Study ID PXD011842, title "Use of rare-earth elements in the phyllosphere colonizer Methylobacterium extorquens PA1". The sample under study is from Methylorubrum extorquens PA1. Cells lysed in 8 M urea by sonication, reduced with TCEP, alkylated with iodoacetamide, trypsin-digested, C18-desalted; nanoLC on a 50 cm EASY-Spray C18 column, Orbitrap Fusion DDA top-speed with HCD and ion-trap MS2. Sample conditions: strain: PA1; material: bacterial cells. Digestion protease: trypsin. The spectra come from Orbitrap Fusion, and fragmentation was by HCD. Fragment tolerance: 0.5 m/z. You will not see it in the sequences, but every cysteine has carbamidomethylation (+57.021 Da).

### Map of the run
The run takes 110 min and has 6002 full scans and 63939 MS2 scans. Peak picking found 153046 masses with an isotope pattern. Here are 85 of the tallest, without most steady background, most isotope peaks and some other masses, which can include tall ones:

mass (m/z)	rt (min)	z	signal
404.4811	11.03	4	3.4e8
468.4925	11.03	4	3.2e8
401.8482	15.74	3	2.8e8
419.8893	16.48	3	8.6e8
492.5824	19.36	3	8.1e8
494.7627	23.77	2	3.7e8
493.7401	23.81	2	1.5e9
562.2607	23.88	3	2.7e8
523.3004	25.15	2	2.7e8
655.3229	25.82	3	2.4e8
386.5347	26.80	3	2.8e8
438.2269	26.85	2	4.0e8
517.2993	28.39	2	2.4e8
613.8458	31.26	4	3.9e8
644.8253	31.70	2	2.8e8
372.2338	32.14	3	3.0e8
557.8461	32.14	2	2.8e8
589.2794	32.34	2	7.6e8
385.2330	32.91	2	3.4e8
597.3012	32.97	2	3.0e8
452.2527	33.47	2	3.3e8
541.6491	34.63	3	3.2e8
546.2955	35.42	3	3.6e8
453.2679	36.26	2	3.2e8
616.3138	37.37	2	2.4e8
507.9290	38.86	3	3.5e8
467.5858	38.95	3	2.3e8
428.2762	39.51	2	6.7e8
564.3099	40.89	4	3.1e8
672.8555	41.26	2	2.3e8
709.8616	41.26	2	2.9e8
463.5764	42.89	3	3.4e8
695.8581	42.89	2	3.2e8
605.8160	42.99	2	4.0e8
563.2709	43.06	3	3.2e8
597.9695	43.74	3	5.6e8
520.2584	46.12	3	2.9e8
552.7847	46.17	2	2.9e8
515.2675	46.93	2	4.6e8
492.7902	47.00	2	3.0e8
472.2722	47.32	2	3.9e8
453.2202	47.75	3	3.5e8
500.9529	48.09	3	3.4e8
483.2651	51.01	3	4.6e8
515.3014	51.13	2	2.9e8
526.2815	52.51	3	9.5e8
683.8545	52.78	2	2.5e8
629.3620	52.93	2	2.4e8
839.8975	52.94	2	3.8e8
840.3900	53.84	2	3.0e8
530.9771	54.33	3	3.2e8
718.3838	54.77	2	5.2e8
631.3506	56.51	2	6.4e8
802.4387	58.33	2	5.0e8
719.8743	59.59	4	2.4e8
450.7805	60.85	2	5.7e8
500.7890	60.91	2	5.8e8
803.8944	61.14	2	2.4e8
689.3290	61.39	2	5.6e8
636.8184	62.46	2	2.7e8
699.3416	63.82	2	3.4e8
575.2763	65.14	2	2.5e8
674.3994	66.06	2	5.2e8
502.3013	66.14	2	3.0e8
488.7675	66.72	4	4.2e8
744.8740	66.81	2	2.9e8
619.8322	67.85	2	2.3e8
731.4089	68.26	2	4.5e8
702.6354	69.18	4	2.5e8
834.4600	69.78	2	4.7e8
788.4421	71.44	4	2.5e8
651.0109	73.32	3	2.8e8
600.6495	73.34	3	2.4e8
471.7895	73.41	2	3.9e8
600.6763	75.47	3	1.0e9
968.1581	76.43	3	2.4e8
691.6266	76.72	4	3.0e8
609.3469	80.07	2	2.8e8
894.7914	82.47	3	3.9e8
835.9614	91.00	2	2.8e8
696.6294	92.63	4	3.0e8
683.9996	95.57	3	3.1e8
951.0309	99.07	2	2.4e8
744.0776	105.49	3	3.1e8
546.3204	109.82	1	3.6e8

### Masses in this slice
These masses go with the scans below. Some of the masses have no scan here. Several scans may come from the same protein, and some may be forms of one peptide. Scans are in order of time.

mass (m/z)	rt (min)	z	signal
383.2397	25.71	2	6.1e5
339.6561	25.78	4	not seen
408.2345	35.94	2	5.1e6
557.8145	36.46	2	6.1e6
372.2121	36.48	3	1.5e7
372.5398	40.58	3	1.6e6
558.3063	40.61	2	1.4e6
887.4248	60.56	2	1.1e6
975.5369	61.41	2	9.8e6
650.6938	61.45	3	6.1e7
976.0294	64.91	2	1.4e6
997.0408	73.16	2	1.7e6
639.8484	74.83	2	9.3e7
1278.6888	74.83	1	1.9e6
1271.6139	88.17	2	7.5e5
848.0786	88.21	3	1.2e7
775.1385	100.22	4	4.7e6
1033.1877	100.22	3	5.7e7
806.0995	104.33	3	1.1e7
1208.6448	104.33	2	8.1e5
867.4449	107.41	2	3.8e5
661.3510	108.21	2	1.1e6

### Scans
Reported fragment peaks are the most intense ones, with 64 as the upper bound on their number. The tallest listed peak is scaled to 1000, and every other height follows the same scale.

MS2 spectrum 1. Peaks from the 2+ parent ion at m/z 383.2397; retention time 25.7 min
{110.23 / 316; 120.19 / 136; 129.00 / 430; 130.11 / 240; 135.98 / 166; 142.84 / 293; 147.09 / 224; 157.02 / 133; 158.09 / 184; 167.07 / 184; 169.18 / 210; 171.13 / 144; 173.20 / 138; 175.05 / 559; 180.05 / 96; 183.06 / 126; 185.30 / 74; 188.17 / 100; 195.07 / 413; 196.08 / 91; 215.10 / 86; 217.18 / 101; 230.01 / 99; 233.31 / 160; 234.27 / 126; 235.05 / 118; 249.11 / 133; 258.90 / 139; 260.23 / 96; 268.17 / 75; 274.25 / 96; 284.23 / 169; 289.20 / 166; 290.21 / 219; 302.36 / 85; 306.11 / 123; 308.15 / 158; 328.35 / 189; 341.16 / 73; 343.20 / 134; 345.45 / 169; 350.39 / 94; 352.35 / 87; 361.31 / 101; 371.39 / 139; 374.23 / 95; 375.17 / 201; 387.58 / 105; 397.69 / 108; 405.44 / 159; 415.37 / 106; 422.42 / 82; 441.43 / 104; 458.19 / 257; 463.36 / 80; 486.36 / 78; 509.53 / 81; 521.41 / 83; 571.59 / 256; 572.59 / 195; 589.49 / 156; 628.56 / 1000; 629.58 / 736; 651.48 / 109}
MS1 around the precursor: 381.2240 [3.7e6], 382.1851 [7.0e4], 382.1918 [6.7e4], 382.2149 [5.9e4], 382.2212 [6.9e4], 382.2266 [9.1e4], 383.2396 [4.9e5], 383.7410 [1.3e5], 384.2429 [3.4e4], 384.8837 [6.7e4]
Fragment annotation:
y1+	175.05
y4+	458.19
y6+	628.56
b2+	195.07
b3+	308.15
b3-H2O+	290.21
a2+	167.07
parent-H2O++	374.23
Sequence: HGLLIGR [0.90]
From: 4'-phosphopantetheinyl transferase superfamily protein (KEC54_08585, A0AAX3WNE9, Methylorubrum extorquens)

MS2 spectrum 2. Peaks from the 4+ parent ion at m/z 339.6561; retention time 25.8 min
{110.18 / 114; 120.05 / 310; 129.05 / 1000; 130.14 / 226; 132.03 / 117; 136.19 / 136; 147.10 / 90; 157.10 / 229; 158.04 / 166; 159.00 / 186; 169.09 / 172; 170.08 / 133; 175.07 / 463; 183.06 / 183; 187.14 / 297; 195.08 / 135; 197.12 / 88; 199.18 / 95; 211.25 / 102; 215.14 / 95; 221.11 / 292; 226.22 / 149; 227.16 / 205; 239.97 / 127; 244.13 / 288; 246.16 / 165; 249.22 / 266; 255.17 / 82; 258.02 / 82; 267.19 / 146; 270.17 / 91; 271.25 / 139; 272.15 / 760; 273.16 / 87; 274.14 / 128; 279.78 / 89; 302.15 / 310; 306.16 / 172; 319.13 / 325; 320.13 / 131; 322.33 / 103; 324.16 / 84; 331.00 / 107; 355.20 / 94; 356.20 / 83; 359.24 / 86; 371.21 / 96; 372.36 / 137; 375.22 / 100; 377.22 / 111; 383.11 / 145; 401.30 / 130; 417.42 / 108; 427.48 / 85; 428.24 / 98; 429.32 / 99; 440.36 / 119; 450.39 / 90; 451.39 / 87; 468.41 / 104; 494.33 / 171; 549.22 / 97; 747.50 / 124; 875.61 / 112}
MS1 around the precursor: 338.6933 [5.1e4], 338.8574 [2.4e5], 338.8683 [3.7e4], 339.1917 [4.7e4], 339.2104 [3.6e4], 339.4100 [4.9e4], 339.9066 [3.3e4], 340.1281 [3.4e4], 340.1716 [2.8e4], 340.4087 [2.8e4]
Fragment annotation: -
Sequence: none found

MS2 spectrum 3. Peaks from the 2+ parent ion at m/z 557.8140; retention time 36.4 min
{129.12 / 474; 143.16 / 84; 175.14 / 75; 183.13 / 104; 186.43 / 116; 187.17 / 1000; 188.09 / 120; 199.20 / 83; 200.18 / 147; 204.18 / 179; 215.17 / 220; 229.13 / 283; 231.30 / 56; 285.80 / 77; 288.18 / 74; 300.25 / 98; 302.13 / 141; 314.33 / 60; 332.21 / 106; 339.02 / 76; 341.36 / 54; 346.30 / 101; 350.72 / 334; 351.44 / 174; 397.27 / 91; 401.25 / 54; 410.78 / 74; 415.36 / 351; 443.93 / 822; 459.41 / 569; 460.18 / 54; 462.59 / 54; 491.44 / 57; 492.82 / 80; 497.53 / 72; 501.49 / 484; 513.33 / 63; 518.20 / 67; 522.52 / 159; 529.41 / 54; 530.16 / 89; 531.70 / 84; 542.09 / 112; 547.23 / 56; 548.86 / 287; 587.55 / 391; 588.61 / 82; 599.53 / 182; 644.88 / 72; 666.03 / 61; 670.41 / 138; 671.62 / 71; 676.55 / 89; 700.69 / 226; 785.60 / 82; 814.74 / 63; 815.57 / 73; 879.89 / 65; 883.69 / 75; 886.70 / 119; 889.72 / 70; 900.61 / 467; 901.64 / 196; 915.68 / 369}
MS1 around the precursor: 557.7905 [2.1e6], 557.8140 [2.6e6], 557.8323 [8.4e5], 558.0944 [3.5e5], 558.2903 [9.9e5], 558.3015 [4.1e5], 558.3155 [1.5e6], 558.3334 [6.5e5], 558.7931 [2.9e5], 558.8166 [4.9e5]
Fragment annotation:
y1+	175.14
y3+	346.30
y4+	459.41
y5+	587.55
y6+	700.69
y6++	350.72
y7+	815.57
y8+	886.70
y8++	443.93
y9++	501.49
b2+	229.13
b3+	300.25
b4+	415.36
b8+	883.69
b4-H2O+	397.27
parent-H2O++	548.86
y5+ iso1	588.61
Sequence: LDADLKLNGR [0.99]
From: Small ribosomal subunit protein uS2 (rpsB, A9W4G3, Methylorubrum extorquens)

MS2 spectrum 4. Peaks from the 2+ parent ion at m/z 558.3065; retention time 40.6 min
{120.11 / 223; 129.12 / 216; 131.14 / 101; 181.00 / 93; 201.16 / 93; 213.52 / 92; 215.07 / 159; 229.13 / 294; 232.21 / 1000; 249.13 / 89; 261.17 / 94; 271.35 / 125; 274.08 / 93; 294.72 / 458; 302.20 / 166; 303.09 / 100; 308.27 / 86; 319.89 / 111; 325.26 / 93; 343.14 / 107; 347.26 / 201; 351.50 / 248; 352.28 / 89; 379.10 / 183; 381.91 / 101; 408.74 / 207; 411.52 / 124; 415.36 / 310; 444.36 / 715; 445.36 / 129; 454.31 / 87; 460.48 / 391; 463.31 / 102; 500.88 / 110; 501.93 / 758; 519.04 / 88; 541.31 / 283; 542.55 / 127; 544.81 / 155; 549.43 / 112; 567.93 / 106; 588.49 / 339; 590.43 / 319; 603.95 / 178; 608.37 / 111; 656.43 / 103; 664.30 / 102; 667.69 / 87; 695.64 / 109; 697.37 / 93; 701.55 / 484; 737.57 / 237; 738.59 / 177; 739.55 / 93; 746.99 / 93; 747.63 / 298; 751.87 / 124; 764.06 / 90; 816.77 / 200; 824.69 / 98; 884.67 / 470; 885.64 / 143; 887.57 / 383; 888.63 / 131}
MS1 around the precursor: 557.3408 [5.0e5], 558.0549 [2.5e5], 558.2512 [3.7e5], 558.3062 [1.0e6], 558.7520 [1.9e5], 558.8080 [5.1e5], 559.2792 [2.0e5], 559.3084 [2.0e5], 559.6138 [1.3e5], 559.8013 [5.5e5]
Against scan 3, the neutral mass is about 0.99 Da heavier. Recurring here: that scan's b2+, b4+, y8++ and y9++.
Fragment annotation:
y2+	232.21
y3+	347.26
y4+	460.48
y5+	588.49
y5++	294.72
y6+	701.55
y6++	351.50
y7+	816.77
y8+	887.57
y8++	444.36
y9++	501.93
b2+	229.13
b4+	415.36
b6+	656.43
b8+	884.67
a2+	201.16
parent-H2O++	549.43
b8+ iso1	885.64
y8+ iso1	888.63
Sequence: LDADLKLN(deam)GR [0.99]
From: Small ribosomal subunit protein uS2 (rpsB, A9W4G3, Methylorubrum extorquens)

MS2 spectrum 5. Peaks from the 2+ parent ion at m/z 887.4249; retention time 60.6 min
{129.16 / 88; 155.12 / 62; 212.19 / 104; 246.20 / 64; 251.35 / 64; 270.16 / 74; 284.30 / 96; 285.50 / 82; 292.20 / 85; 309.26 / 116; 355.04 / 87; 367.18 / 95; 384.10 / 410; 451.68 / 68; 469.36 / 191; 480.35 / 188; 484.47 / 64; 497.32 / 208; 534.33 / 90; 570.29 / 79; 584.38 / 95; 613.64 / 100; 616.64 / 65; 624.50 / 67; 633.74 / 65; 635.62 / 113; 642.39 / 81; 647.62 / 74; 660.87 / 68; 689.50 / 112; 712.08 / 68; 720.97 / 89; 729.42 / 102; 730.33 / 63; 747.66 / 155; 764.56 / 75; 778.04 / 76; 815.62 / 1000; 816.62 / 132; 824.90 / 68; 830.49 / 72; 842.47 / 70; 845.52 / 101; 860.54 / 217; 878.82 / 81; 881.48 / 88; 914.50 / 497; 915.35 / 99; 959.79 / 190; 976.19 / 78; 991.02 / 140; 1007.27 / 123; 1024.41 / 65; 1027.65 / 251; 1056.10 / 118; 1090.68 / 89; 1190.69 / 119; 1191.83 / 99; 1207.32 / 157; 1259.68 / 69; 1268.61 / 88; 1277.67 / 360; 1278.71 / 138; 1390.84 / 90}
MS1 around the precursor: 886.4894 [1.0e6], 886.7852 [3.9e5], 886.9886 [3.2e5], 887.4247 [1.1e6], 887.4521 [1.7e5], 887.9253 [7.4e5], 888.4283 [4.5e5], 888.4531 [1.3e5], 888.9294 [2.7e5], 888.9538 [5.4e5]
Fragment annotation:
y8+	815.62
y9+	914.50
y10+	1027.65
y11+	1190.69
y12+	1277.67
y13+	1390.84
y16++	830.49
b2+	212.19
b4+	384.10
b5+	497.32
b6+	584.38
b8+	860.54
y12-H2O+	1259.68
b3-H2O+	309.26
b4-NH3+	367.18
b5-NH3+	480.35
b7-H2O+	729.42
b8-H2O+	842.47
a5+	469.36
parent-H2O++	878.82
y8+ iso1	816.62
y9+ iso1	915.35
y11+ iso1	1191.83
y12+ iso1	1278.71
Sequence: NPDGISYIVPANDDAGR [0.99]
From: Small ribosomal subunit protein uS2 (rpsB, A9W4G3, Methylorubrum extorquens)

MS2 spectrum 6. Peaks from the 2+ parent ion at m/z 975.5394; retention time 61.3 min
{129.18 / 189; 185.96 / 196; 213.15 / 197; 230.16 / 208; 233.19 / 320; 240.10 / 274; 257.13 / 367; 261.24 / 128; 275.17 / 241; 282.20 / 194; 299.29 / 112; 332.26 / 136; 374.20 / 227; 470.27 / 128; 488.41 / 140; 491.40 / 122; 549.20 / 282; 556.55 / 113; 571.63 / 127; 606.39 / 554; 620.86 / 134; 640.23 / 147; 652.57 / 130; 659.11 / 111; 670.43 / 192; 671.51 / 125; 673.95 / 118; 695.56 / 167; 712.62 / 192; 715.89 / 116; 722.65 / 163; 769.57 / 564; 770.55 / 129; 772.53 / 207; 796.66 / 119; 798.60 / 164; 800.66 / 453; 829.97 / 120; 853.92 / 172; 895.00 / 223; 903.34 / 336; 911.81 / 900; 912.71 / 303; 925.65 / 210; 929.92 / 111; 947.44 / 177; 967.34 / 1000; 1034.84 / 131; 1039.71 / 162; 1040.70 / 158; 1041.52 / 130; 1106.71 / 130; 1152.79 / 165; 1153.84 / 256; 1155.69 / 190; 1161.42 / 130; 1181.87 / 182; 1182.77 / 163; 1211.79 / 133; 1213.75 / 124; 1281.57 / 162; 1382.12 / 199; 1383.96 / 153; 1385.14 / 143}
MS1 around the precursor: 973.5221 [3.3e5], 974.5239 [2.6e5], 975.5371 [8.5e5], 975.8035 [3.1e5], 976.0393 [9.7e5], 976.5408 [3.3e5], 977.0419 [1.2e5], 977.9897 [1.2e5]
Fragment annotation:
y2+	275.17
y3+	374.20
y6+	712.62
y7+	769.57
y9+	925.65
y10+	1039.71
y11+	1152.79
y13+	1382.12
y18++	947.44
b2+	129.18
b7+	670.43
b8+	798.60
b12+	1181.87
y2-H2O+	257.13
y6-NH3+	695.56
b7-H2O+	652.57
y17++ or b9+	911.81
b12+ iso1	1182.77
Sequence: GAPDDLTKLNGVGPQLVQK [0.99]
From: Small ribosomal subunit protein uS2 (rpsB, A9W4G3, Methylorubrum extorquens)

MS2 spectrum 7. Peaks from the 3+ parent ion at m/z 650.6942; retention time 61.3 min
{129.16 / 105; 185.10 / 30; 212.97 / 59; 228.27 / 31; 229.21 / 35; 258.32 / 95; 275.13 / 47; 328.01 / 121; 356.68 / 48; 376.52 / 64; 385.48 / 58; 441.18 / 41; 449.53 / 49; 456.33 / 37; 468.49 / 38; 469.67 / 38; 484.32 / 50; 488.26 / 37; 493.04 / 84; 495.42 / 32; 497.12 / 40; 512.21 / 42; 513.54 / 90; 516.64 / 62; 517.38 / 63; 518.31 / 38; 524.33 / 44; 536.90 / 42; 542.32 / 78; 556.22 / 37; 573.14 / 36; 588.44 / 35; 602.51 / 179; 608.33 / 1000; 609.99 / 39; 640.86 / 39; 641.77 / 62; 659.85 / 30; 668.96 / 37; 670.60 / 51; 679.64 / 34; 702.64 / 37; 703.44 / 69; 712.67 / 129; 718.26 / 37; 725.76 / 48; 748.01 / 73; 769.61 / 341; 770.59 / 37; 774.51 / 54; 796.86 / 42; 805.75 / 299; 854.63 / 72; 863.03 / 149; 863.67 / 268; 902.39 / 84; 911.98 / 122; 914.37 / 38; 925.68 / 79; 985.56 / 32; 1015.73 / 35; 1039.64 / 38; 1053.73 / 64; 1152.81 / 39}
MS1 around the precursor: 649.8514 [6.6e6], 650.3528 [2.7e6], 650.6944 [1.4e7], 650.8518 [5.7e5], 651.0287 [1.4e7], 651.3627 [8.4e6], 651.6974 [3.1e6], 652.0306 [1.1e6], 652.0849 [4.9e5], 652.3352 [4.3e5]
The same neutral mass as scan 6, at another charge and at about the same time. Recurring here: scan 6's b2+, y6+, y7+, y9+, y10+ and y11+.
Fragment annotation:
y6+	712.67
y7+	769.61
y9+	925.68
y10+	1039.64
y11+	1152.81
y14++	748.01
y15++	805.75
y16++	863.03
y17++	911.98
y17+++	608.33
b2+	129.16
b10++	513.54
y2-NH3+	258.32
b18++ or y17-H2O++	902.39
y7+ iso1	770.59
Sequence: GAPDDLTKLNGVGPQLVQK [0.99]
From: Small ribosomal subunit protein uS2 (rpsB, A9W4G3, Methylorubrum extorquens)

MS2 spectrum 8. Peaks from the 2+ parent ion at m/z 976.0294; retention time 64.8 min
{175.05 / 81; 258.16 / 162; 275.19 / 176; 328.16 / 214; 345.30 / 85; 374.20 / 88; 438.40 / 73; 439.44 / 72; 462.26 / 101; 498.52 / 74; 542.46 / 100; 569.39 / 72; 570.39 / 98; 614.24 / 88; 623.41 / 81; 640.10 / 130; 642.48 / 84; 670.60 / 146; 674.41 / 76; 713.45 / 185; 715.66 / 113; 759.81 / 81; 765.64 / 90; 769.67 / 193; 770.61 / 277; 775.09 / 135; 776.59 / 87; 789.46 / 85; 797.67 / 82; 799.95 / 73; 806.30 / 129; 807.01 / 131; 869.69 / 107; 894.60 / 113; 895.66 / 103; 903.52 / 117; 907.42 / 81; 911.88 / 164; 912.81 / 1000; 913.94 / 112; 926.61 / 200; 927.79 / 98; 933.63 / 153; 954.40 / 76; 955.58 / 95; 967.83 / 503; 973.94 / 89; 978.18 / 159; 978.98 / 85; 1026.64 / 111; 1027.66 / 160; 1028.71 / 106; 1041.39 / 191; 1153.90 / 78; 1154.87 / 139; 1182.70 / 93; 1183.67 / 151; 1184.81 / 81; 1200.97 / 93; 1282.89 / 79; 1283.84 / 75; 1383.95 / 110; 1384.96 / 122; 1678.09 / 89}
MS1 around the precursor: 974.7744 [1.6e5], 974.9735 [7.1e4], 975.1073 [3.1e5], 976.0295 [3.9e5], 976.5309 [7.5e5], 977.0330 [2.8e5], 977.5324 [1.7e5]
Compared with scan 6, the neutral mass is about 0.98 Da heavier. Shared peaks include that scan's b7+, y2+ and y3+.
Fragment annotation:
y2+	275.19
y3+	374.20
y6+	713.45
y7+	770.61
y8+	869.69
y9+	926.61
y11+	1153.90
y15++	806.30
b6+	569.39
b7+	670.60
y2-NH3+	258.16
b5-H2O+	438.40
b9-NH3+	894.60
a7+	642.48
y9+ iso1	927.79
Sequence: GAPDDLTKLNGVGPQ(deam)LVQK [0.55]; alternatively GAPDDLTKLN(deam)GVGPQLVQK [0.40]
From: Small ribosomal subunit protein uS2 (rpsB, A9W4G3, Methylorubrum extorquens)

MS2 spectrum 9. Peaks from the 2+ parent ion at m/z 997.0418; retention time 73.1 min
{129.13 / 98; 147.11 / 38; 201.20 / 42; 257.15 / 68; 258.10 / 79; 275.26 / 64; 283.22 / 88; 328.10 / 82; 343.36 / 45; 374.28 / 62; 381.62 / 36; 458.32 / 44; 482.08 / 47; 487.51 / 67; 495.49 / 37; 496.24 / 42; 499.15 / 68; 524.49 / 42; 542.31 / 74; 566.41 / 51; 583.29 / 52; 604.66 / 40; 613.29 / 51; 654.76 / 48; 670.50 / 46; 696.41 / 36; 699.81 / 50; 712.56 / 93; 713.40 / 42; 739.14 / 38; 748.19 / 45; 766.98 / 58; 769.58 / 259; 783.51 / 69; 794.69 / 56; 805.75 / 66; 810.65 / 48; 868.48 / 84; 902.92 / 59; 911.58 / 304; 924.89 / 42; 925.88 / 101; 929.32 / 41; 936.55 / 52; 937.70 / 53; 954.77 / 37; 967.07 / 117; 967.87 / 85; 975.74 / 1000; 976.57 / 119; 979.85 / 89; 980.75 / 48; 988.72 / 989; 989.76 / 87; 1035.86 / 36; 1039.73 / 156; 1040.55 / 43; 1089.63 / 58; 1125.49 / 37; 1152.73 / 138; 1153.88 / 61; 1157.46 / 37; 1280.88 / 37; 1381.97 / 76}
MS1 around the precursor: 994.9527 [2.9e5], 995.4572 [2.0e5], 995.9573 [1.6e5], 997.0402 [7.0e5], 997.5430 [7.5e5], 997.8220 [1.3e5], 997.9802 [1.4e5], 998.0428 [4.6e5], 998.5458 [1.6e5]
Relative to scan 6, this peptide measures about 43.00 Da heavier. Shared peaks include scan 6's y2+, y3+, y6+, y7+, y9+, y10+, y11+ and y13+.
Fragment annotation:
y1+	147.11
y2+	275.26
y3+	374.28
y4+	487.51
y6+	712.56
y7+	769.58
y8+	868.48
y9+	925.88
y10+	1039.73
y11+	1152.73
y12+	1280.88
y13+	1381.97
y14++	748.19
y15++	805.75
y17++	911.58
b5+	499.15
b9+	954.77
b11+	1125.49
y1-H2O+	129.13
b9-H2O+	936.55
b9-NH3+	937.70
y10+ iso1	1040.55
y11+ iso1	1153.88
Sequence: (carb)-GAPDDLTKLNGVGPQLVQK [0.80]; alternatively something unlisted [0.20]
From: Small ribosomal subunit protein uS2 (rpsB, A9W4G3, Methylorubrum extorquens), if the peptide is right

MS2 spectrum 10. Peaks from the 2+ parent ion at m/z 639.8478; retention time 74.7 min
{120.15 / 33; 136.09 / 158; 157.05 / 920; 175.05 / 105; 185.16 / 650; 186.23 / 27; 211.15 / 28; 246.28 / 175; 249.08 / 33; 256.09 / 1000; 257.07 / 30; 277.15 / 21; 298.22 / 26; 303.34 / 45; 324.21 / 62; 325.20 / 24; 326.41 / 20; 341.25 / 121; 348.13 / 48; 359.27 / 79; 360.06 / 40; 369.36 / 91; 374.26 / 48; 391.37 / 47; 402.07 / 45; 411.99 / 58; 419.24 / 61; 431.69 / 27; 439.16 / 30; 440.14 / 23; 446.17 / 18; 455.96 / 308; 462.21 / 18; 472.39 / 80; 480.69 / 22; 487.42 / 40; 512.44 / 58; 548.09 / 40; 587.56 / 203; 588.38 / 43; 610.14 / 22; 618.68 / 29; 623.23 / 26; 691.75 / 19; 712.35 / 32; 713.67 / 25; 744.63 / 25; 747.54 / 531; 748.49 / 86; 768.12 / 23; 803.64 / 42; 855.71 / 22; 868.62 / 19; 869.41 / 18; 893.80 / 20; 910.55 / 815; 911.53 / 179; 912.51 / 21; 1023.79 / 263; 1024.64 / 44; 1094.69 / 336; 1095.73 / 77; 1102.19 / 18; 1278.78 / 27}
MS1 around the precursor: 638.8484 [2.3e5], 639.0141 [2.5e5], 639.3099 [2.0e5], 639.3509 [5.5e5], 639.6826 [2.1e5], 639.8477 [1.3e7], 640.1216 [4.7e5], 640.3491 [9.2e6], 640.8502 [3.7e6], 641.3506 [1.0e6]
Fragment annotation:
y1+	175.05
y2+	246.28
y3+	359.27
y4+	472.39
y5+	587.56
y6+	747.54
y6++	374.26
y7+	910.55
y7++	455.96
y8+	1023.79
y8++	512.44
y9+	1094.69
y9++	548.09
b2+	185.16
b3+	256.09
b4+	369.36
a2+ or y1-H2O+	157.05
y3-H2O+ or a4+	341.25
imm. Y	136.09
y5+ iso1	588.38
y6+ iso1	748.49
y7+ iso1	911.53
y8+ iso1	1024.64
y9+ iso1	1095.73
Sequence: AIALYCDLIAR [0.99]
From: Small ribosomal subunit protein uS2 (rpsB, A9W4G3, Methylorubrum extorquens)

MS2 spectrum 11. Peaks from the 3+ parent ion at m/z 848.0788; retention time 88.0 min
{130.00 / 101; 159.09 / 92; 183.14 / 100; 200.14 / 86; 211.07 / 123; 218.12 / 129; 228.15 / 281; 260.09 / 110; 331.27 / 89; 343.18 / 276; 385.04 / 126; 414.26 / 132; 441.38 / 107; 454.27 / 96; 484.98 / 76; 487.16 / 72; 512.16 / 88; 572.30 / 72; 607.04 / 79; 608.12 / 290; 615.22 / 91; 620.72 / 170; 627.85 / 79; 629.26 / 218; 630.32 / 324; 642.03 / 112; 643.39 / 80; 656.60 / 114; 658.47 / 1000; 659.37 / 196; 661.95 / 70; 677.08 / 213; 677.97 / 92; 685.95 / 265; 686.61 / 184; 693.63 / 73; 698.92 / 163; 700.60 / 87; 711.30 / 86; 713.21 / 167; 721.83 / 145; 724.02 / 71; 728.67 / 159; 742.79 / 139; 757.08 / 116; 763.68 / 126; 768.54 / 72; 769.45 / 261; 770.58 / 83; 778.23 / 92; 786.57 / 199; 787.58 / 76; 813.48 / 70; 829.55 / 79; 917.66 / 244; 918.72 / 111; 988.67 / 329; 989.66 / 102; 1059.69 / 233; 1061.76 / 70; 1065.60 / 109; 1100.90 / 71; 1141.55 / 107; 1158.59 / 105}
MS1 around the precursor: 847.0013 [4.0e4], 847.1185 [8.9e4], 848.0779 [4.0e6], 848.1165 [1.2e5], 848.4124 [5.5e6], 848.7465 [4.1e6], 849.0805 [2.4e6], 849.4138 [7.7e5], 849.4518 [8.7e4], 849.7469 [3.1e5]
Fragment annotation:
y2+	218.12
y6+	658.47
y7+	786.57
y8+	917.66
y9+	988.67
y10+	1059.69
y19++	1100.90
b2+	228.15
b3+	343.18
b4+	414.26
b11++	685.95
b12++	742.79
b13++	778.23
b14++	813.48
y7-H2O+	768.54
b5-NH3+	454.27
b11-H2O++	677.08
a2+ or y2-H2O+	200.14
imm. W	159.09
y6+ iso1	659.37
y7+ iso1	787.58
y8+ iso1	918.72
y9+ iso1	989.66
Sequence: LNDAGVWHYWQIAAMQPEDVAK [0.99]
From: Small ribosomal subunit protein uS2 (rpsB, A9W4G3, Methylorubrum extorquens)

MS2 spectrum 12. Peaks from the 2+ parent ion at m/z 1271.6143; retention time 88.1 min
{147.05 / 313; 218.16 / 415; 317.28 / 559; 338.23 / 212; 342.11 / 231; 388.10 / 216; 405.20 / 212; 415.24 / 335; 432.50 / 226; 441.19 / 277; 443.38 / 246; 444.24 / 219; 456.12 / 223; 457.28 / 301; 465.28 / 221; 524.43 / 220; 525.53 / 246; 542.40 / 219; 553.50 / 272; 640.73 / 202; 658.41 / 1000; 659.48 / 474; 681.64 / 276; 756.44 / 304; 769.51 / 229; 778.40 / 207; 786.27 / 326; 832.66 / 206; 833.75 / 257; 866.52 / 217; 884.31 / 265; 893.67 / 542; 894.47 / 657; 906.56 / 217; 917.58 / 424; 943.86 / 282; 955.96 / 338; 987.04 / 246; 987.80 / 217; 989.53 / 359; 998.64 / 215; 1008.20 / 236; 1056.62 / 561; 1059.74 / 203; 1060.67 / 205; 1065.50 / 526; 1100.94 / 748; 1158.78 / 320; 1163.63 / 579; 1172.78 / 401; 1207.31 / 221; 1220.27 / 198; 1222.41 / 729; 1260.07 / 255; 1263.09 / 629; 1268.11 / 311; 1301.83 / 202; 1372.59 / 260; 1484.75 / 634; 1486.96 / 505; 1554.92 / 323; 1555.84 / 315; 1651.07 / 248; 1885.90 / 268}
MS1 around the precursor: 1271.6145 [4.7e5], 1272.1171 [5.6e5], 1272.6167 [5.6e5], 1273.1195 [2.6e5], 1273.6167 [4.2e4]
Same neutral mass as scan 11, at another charge and at about the same time. Recurring here: that scan's y2+, y6+, y7+, y8+, y10+ and y19++.
Fragment annotation:
y1+	147.05
y2+	218.16
y3+	317.28
y4+	432.50
y6+	658.41
y7+	786.27
y8+	917.58
y10+	1059.74
y11+	1172.78
y13+	1486.96
y16++	987.04
y18++	1065.50
y19++	1100.94
b7+	756.44
b8+	893.67
b9+	1056.62
b13+	1554.92
y7-NH3+	769.51
b6-NH3+	553.50
a5+	443.38
a6+	542.40
parent-H2O++	1263.09
y6+ iso1	659.48
b13+ iso1	1555.84
Sequence: LNDAGVWHYWQIAAMQPEDVAK [0.99]
From: Small ribosomal subunit protein uS2 (rpsB, A9W4G3, Methylorubrum extorquens)

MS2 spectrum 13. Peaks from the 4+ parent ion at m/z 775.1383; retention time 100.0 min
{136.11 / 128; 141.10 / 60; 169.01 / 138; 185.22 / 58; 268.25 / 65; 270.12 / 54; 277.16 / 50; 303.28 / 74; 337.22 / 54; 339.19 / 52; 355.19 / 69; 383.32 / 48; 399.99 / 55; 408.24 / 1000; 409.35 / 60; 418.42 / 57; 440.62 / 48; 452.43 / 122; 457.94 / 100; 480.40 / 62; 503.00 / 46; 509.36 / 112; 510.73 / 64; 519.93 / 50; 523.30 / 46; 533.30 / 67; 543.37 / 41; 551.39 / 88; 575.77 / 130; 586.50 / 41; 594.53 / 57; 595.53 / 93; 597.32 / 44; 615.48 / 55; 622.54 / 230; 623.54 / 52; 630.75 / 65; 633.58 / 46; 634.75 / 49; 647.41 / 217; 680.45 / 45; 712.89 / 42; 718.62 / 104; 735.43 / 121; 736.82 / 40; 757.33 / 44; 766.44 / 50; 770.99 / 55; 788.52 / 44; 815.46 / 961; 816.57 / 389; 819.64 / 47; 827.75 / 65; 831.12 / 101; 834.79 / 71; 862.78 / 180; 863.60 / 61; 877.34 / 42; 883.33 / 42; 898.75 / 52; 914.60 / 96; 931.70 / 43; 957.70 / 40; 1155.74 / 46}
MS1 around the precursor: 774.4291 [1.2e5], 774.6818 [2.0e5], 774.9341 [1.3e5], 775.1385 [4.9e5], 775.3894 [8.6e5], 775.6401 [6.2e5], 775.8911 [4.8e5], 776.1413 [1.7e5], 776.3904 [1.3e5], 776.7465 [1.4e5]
Fragment annotation:
y3+	303.28
y4+	418.42
y5+	533.30
y6+	647.41
y7+	718.62
y8+	815.46
y8++	408.24
y9+	914.60
y9++	457.94
b5+	480.40
b6+	551.39
b7+	622.54
b8+	735.43
b9+	834.79
b10-H2O+	931.70
a5+	452.43
imm. Y	136.11
b7+ iso1	623.54
y8+ iso1	816.57
Sequence: LGIPVAAIVDTNCNPDGISYIVPANDDAGR [0.90]
From: Small ribosomal subunit protein uS2 (rpsB, A9W4G3, Methylorubrum extorquens)

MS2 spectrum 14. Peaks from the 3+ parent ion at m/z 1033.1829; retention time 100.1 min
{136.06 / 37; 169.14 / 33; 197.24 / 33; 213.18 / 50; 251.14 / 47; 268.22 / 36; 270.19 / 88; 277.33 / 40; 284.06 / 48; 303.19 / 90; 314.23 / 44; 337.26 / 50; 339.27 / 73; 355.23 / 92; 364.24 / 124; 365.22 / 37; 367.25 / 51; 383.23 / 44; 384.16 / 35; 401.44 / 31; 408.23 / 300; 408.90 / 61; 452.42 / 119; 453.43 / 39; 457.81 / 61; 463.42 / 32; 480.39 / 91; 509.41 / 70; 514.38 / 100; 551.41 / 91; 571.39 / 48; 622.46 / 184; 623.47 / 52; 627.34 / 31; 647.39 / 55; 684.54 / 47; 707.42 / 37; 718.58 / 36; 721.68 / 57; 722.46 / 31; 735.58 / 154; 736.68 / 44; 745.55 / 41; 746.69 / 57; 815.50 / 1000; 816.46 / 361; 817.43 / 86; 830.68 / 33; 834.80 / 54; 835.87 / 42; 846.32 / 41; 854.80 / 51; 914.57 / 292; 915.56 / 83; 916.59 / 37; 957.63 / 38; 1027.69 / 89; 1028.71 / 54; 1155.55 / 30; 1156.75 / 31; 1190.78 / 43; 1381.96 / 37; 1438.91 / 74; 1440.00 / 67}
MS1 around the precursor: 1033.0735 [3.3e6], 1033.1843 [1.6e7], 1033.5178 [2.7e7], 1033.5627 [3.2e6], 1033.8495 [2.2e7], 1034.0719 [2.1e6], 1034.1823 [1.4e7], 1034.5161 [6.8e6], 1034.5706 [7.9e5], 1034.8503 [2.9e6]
The same neutral mass as scan 13, in a different charge state and at about the same time. Shared peaks include scan 13's b7+, b8+, y3+, y6+, y8+, y8++, y9+ and y9++.
Fragment annotation:
y3+	303.19
y6+	647.39
y8+	815.50
y8++	408.23
y9+	914.57
y9++	457.81
y10+	1027.69
y10++	514.38
y16++	830.68
b5+	480.39
b6+	551.41
b7+	622.46
b8+	735.58
b14+	1438.91
a5+	452.42
imm. Y	136.06
b7+ iso1	623.47
b8+ iso1	736.68
y8+ iso1	816.46
y9+ iso1	915.56
y10+ iso1	1028.71
b14+ iso1	1440.00
Sequence: LGIPVAAIVDTNCNPDGISYIVPANDDAGR [0.90]
From: Small ribosomal subunit protein uS2 (rpsB, A9W4G3, Methylorubrum extorquens)

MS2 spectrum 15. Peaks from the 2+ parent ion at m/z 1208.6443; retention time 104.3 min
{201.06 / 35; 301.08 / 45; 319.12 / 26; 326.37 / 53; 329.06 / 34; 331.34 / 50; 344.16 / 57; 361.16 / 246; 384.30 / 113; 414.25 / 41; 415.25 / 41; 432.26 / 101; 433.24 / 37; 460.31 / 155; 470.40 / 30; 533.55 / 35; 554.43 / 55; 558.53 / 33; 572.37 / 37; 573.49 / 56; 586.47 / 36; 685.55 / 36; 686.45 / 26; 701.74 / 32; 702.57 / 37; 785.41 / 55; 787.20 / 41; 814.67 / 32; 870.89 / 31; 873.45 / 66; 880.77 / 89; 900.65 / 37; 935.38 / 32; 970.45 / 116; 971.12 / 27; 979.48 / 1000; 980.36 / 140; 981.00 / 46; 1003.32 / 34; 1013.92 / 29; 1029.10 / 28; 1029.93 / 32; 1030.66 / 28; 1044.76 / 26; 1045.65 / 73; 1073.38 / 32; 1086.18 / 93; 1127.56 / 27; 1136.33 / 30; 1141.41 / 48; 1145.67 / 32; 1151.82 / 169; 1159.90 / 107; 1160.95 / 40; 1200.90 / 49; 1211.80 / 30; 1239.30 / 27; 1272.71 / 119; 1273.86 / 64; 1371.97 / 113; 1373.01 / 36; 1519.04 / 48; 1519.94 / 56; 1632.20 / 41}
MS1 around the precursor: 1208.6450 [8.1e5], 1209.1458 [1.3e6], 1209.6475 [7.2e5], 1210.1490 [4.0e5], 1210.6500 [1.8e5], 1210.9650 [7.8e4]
Fragment annotation:
y3+	331.34
y5+	572.37
y9+	1044.76
y10+	1159.90
y11+	1272.71
y12+	1371.97
y13+	1519.04
y14+	1632.20
y17++	979.48
b4+	361.16
b5+	460.31
b8+	785.41
b10+	1045.65
y5-H2O+	554.43
y17-H2O++	970.45
b9-H2O+	880.77
a5+	432.26
y10+ iso1	1160.95
y11+ iso1	1273.86
y12+ iso1	1373.01
y13+ iso1	1519.94
Sequence: DMGGVPDLLFVIDTNKEQLAIK [0.99]
From: Small ribosomal subunit protein uS2 (rpsB, A9W4G3, Methylorubrum extorquens)

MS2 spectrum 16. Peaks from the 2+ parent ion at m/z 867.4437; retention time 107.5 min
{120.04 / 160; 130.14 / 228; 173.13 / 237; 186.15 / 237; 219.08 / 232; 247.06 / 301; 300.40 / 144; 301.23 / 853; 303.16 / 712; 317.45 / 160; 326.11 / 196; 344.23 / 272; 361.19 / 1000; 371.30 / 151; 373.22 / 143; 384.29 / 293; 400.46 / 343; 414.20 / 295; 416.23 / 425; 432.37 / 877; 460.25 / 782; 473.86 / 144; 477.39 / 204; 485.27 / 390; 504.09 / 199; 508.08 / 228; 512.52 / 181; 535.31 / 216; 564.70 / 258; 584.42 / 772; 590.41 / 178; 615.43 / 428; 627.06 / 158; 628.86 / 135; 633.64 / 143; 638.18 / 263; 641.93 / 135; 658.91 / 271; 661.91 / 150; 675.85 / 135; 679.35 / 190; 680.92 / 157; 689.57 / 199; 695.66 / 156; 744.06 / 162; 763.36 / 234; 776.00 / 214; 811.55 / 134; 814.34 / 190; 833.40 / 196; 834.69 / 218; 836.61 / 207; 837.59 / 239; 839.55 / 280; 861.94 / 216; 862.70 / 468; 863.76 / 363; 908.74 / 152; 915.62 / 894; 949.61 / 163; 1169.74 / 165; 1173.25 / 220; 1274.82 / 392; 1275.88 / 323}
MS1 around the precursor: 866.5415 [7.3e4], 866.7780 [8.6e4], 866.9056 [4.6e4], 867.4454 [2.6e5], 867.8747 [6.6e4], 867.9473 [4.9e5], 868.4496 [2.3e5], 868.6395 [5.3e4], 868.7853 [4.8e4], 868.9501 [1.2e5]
Relative to scan 15, this peptide measures about 682.40 Da lighter. Recurring here: that scan's b4+ and b5+. Moved by the same mass: scan 15's y10+ to 477.39 (y4+ here), y11+ to 590.41 (y5+ here), y12+ to 689.57 (y6+ here), y13+ to 836.61 (y7+ here), y14+ to 949.61 (y8+ here).
Fragment annotation:
y4+	477.39
y5+	590.41
y6+	689.57
y7+	836.61
y8+	949.61
y11+	1274.82
y11++	638.18
b2+	247.06
b4+	361.19
b5+	460.25
y1-NH3+	130.14
a2+	219.08
imm. F	120.04
y11+ iso1	1275.88
Sequence: DMGGVPDLLFVIDTNK [0.99]
From: Small ribosomal subunit protein uS2 (rpsB, A9W4G3, Methylorubrum extorquens)

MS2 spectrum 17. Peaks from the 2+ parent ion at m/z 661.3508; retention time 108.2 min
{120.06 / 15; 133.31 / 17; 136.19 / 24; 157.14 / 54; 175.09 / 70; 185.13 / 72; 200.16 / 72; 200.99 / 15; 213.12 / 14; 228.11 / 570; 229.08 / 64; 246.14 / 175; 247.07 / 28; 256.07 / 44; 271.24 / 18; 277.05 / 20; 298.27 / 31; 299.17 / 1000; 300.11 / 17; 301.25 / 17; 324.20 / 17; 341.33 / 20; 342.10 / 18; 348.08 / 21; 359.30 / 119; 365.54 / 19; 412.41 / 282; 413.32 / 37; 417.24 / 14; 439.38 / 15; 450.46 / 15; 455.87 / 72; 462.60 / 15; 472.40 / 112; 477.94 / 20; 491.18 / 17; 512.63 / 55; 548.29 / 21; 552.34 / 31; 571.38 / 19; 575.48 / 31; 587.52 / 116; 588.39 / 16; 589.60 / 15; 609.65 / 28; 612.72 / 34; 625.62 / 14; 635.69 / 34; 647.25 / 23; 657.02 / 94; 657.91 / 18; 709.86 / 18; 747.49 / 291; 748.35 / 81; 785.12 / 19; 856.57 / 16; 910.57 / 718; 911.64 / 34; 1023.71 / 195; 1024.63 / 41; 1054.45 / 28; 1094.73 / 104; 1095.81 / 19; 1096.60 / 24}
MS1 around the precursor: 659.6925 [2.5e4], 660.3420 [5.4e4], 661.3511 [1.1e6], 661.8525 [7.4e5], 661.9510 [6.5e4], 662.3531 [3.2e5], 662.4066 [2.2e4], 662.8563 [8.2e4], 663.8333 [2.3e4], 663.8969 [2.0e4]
Relative to scan 10, the neutral mass is about 43.01 Da heavier. The peaks in common include scan 10's y4+, y5+, y6+, y7+, y7++, y8+, y8++ and y9+. Shifted by that mass: scan 10's b2+ to 228.11, b3+ to 299.17, b4+ to 412.41.
Fragment annotation:
y1+	175.09
y2+	246.14
y3+	359.30
y4+	472.40
y5+	587.52
y6+	747.49
y7+	910.57
y7++	455.87
y8+	1023.71
y8++	512.63
y9+	1094.73
b2+	228.11
b3+	299.17
b4+	412.41
b5+	575.48
y1-H2O+	157.14
a2+	200.16
imm. Y	136.19
b4+ iso1	413.32
y5+ iso1	588.39
y6+ iso1	748.35
y7+ iso1	911.64
y8+ iso1	1024.63
y9+ iso1	1095.81
Sequence: (carb)-AIALYCDLIAR [0.85]; alternatively something unlisted [0.15]
From: Small ribosomal subunit protein uS2 (rpsB, A9W4G3, Methylorubrum extorquens)

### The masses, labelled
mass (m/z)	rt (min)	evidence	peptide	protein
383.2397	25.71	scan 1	HGLLIGR	4'-phosphopantetheinyl transferase superfamily protein (A0AAX3WNE9)
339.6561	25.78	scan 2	unknown	-
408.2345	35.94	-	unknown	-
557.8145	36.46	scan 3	LDADLKLNGR	rpsB
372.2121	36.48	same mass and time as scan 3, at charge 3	LDADLKLNGR	rpsB
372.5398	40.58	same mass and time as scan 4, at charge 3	LDADLKLN(deam)GR	rpsB
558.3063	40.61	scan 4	LDADLKLN(deam)GR	rpsB
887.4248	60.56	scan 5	NPDGISYIVPANDDAGR	rpsB
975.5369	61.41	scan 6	GAPDDLTKLNGVGPQLVQK	rpsB
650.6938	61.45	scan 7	GAPDDLTKLNGVGPQLVQK	rpsB
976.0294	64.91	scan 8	GAPDDLTKLNGVGPQ(deam)LVQK (site uncertain)	rpsB
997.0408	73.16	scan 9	(carb)-GAPDDLTKLNGVGPQLVQK (uncertain)	rpsB, if the peptide is right
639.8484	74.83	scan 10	AIALYCDLIAR	rpsB
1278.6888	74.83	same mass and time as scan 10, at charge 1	AIALYCDLIAR	rpsB
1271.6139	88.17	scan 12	LNDAGVWHYWQIAAMQPEDVAK	rpsB
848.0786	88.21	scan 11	LNDAGVWHYWQIAAMQPEDVAK	rpsB
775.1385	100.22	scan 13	LGIPVAAIVDTNCNPDGISYIVPANDDAGR	rpsB
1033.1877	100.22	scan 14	LGIPVAAIVDTNCNPDGISYIVPANDDAGR	rpsB
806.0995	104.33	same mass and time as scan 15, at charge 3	DMGGVPDLLFVIDTNKEQLAIK	rpsB
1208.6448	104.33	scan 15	DMGGVPDLLFVIDTNKEQLAIK	rpsB
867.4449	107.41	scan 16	DMGGVPDLLFVIDTNK	rpsB
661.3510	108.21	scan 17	(carb)-AIALYCDLIAR	rpsB

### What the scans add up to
- Scans 3, 4, 5, 6, 7, 8, 10, 11, 12, 13, 14, 15, 16 and 17: 8 peptides of Small ribosomal subunit protein uS2 (rpsB, A9W4G3, Methylorubrum extorquens). These scans cover residues 153-174, 179-219 and 286-336 of its 355 residues. Scan 9 may belong here too.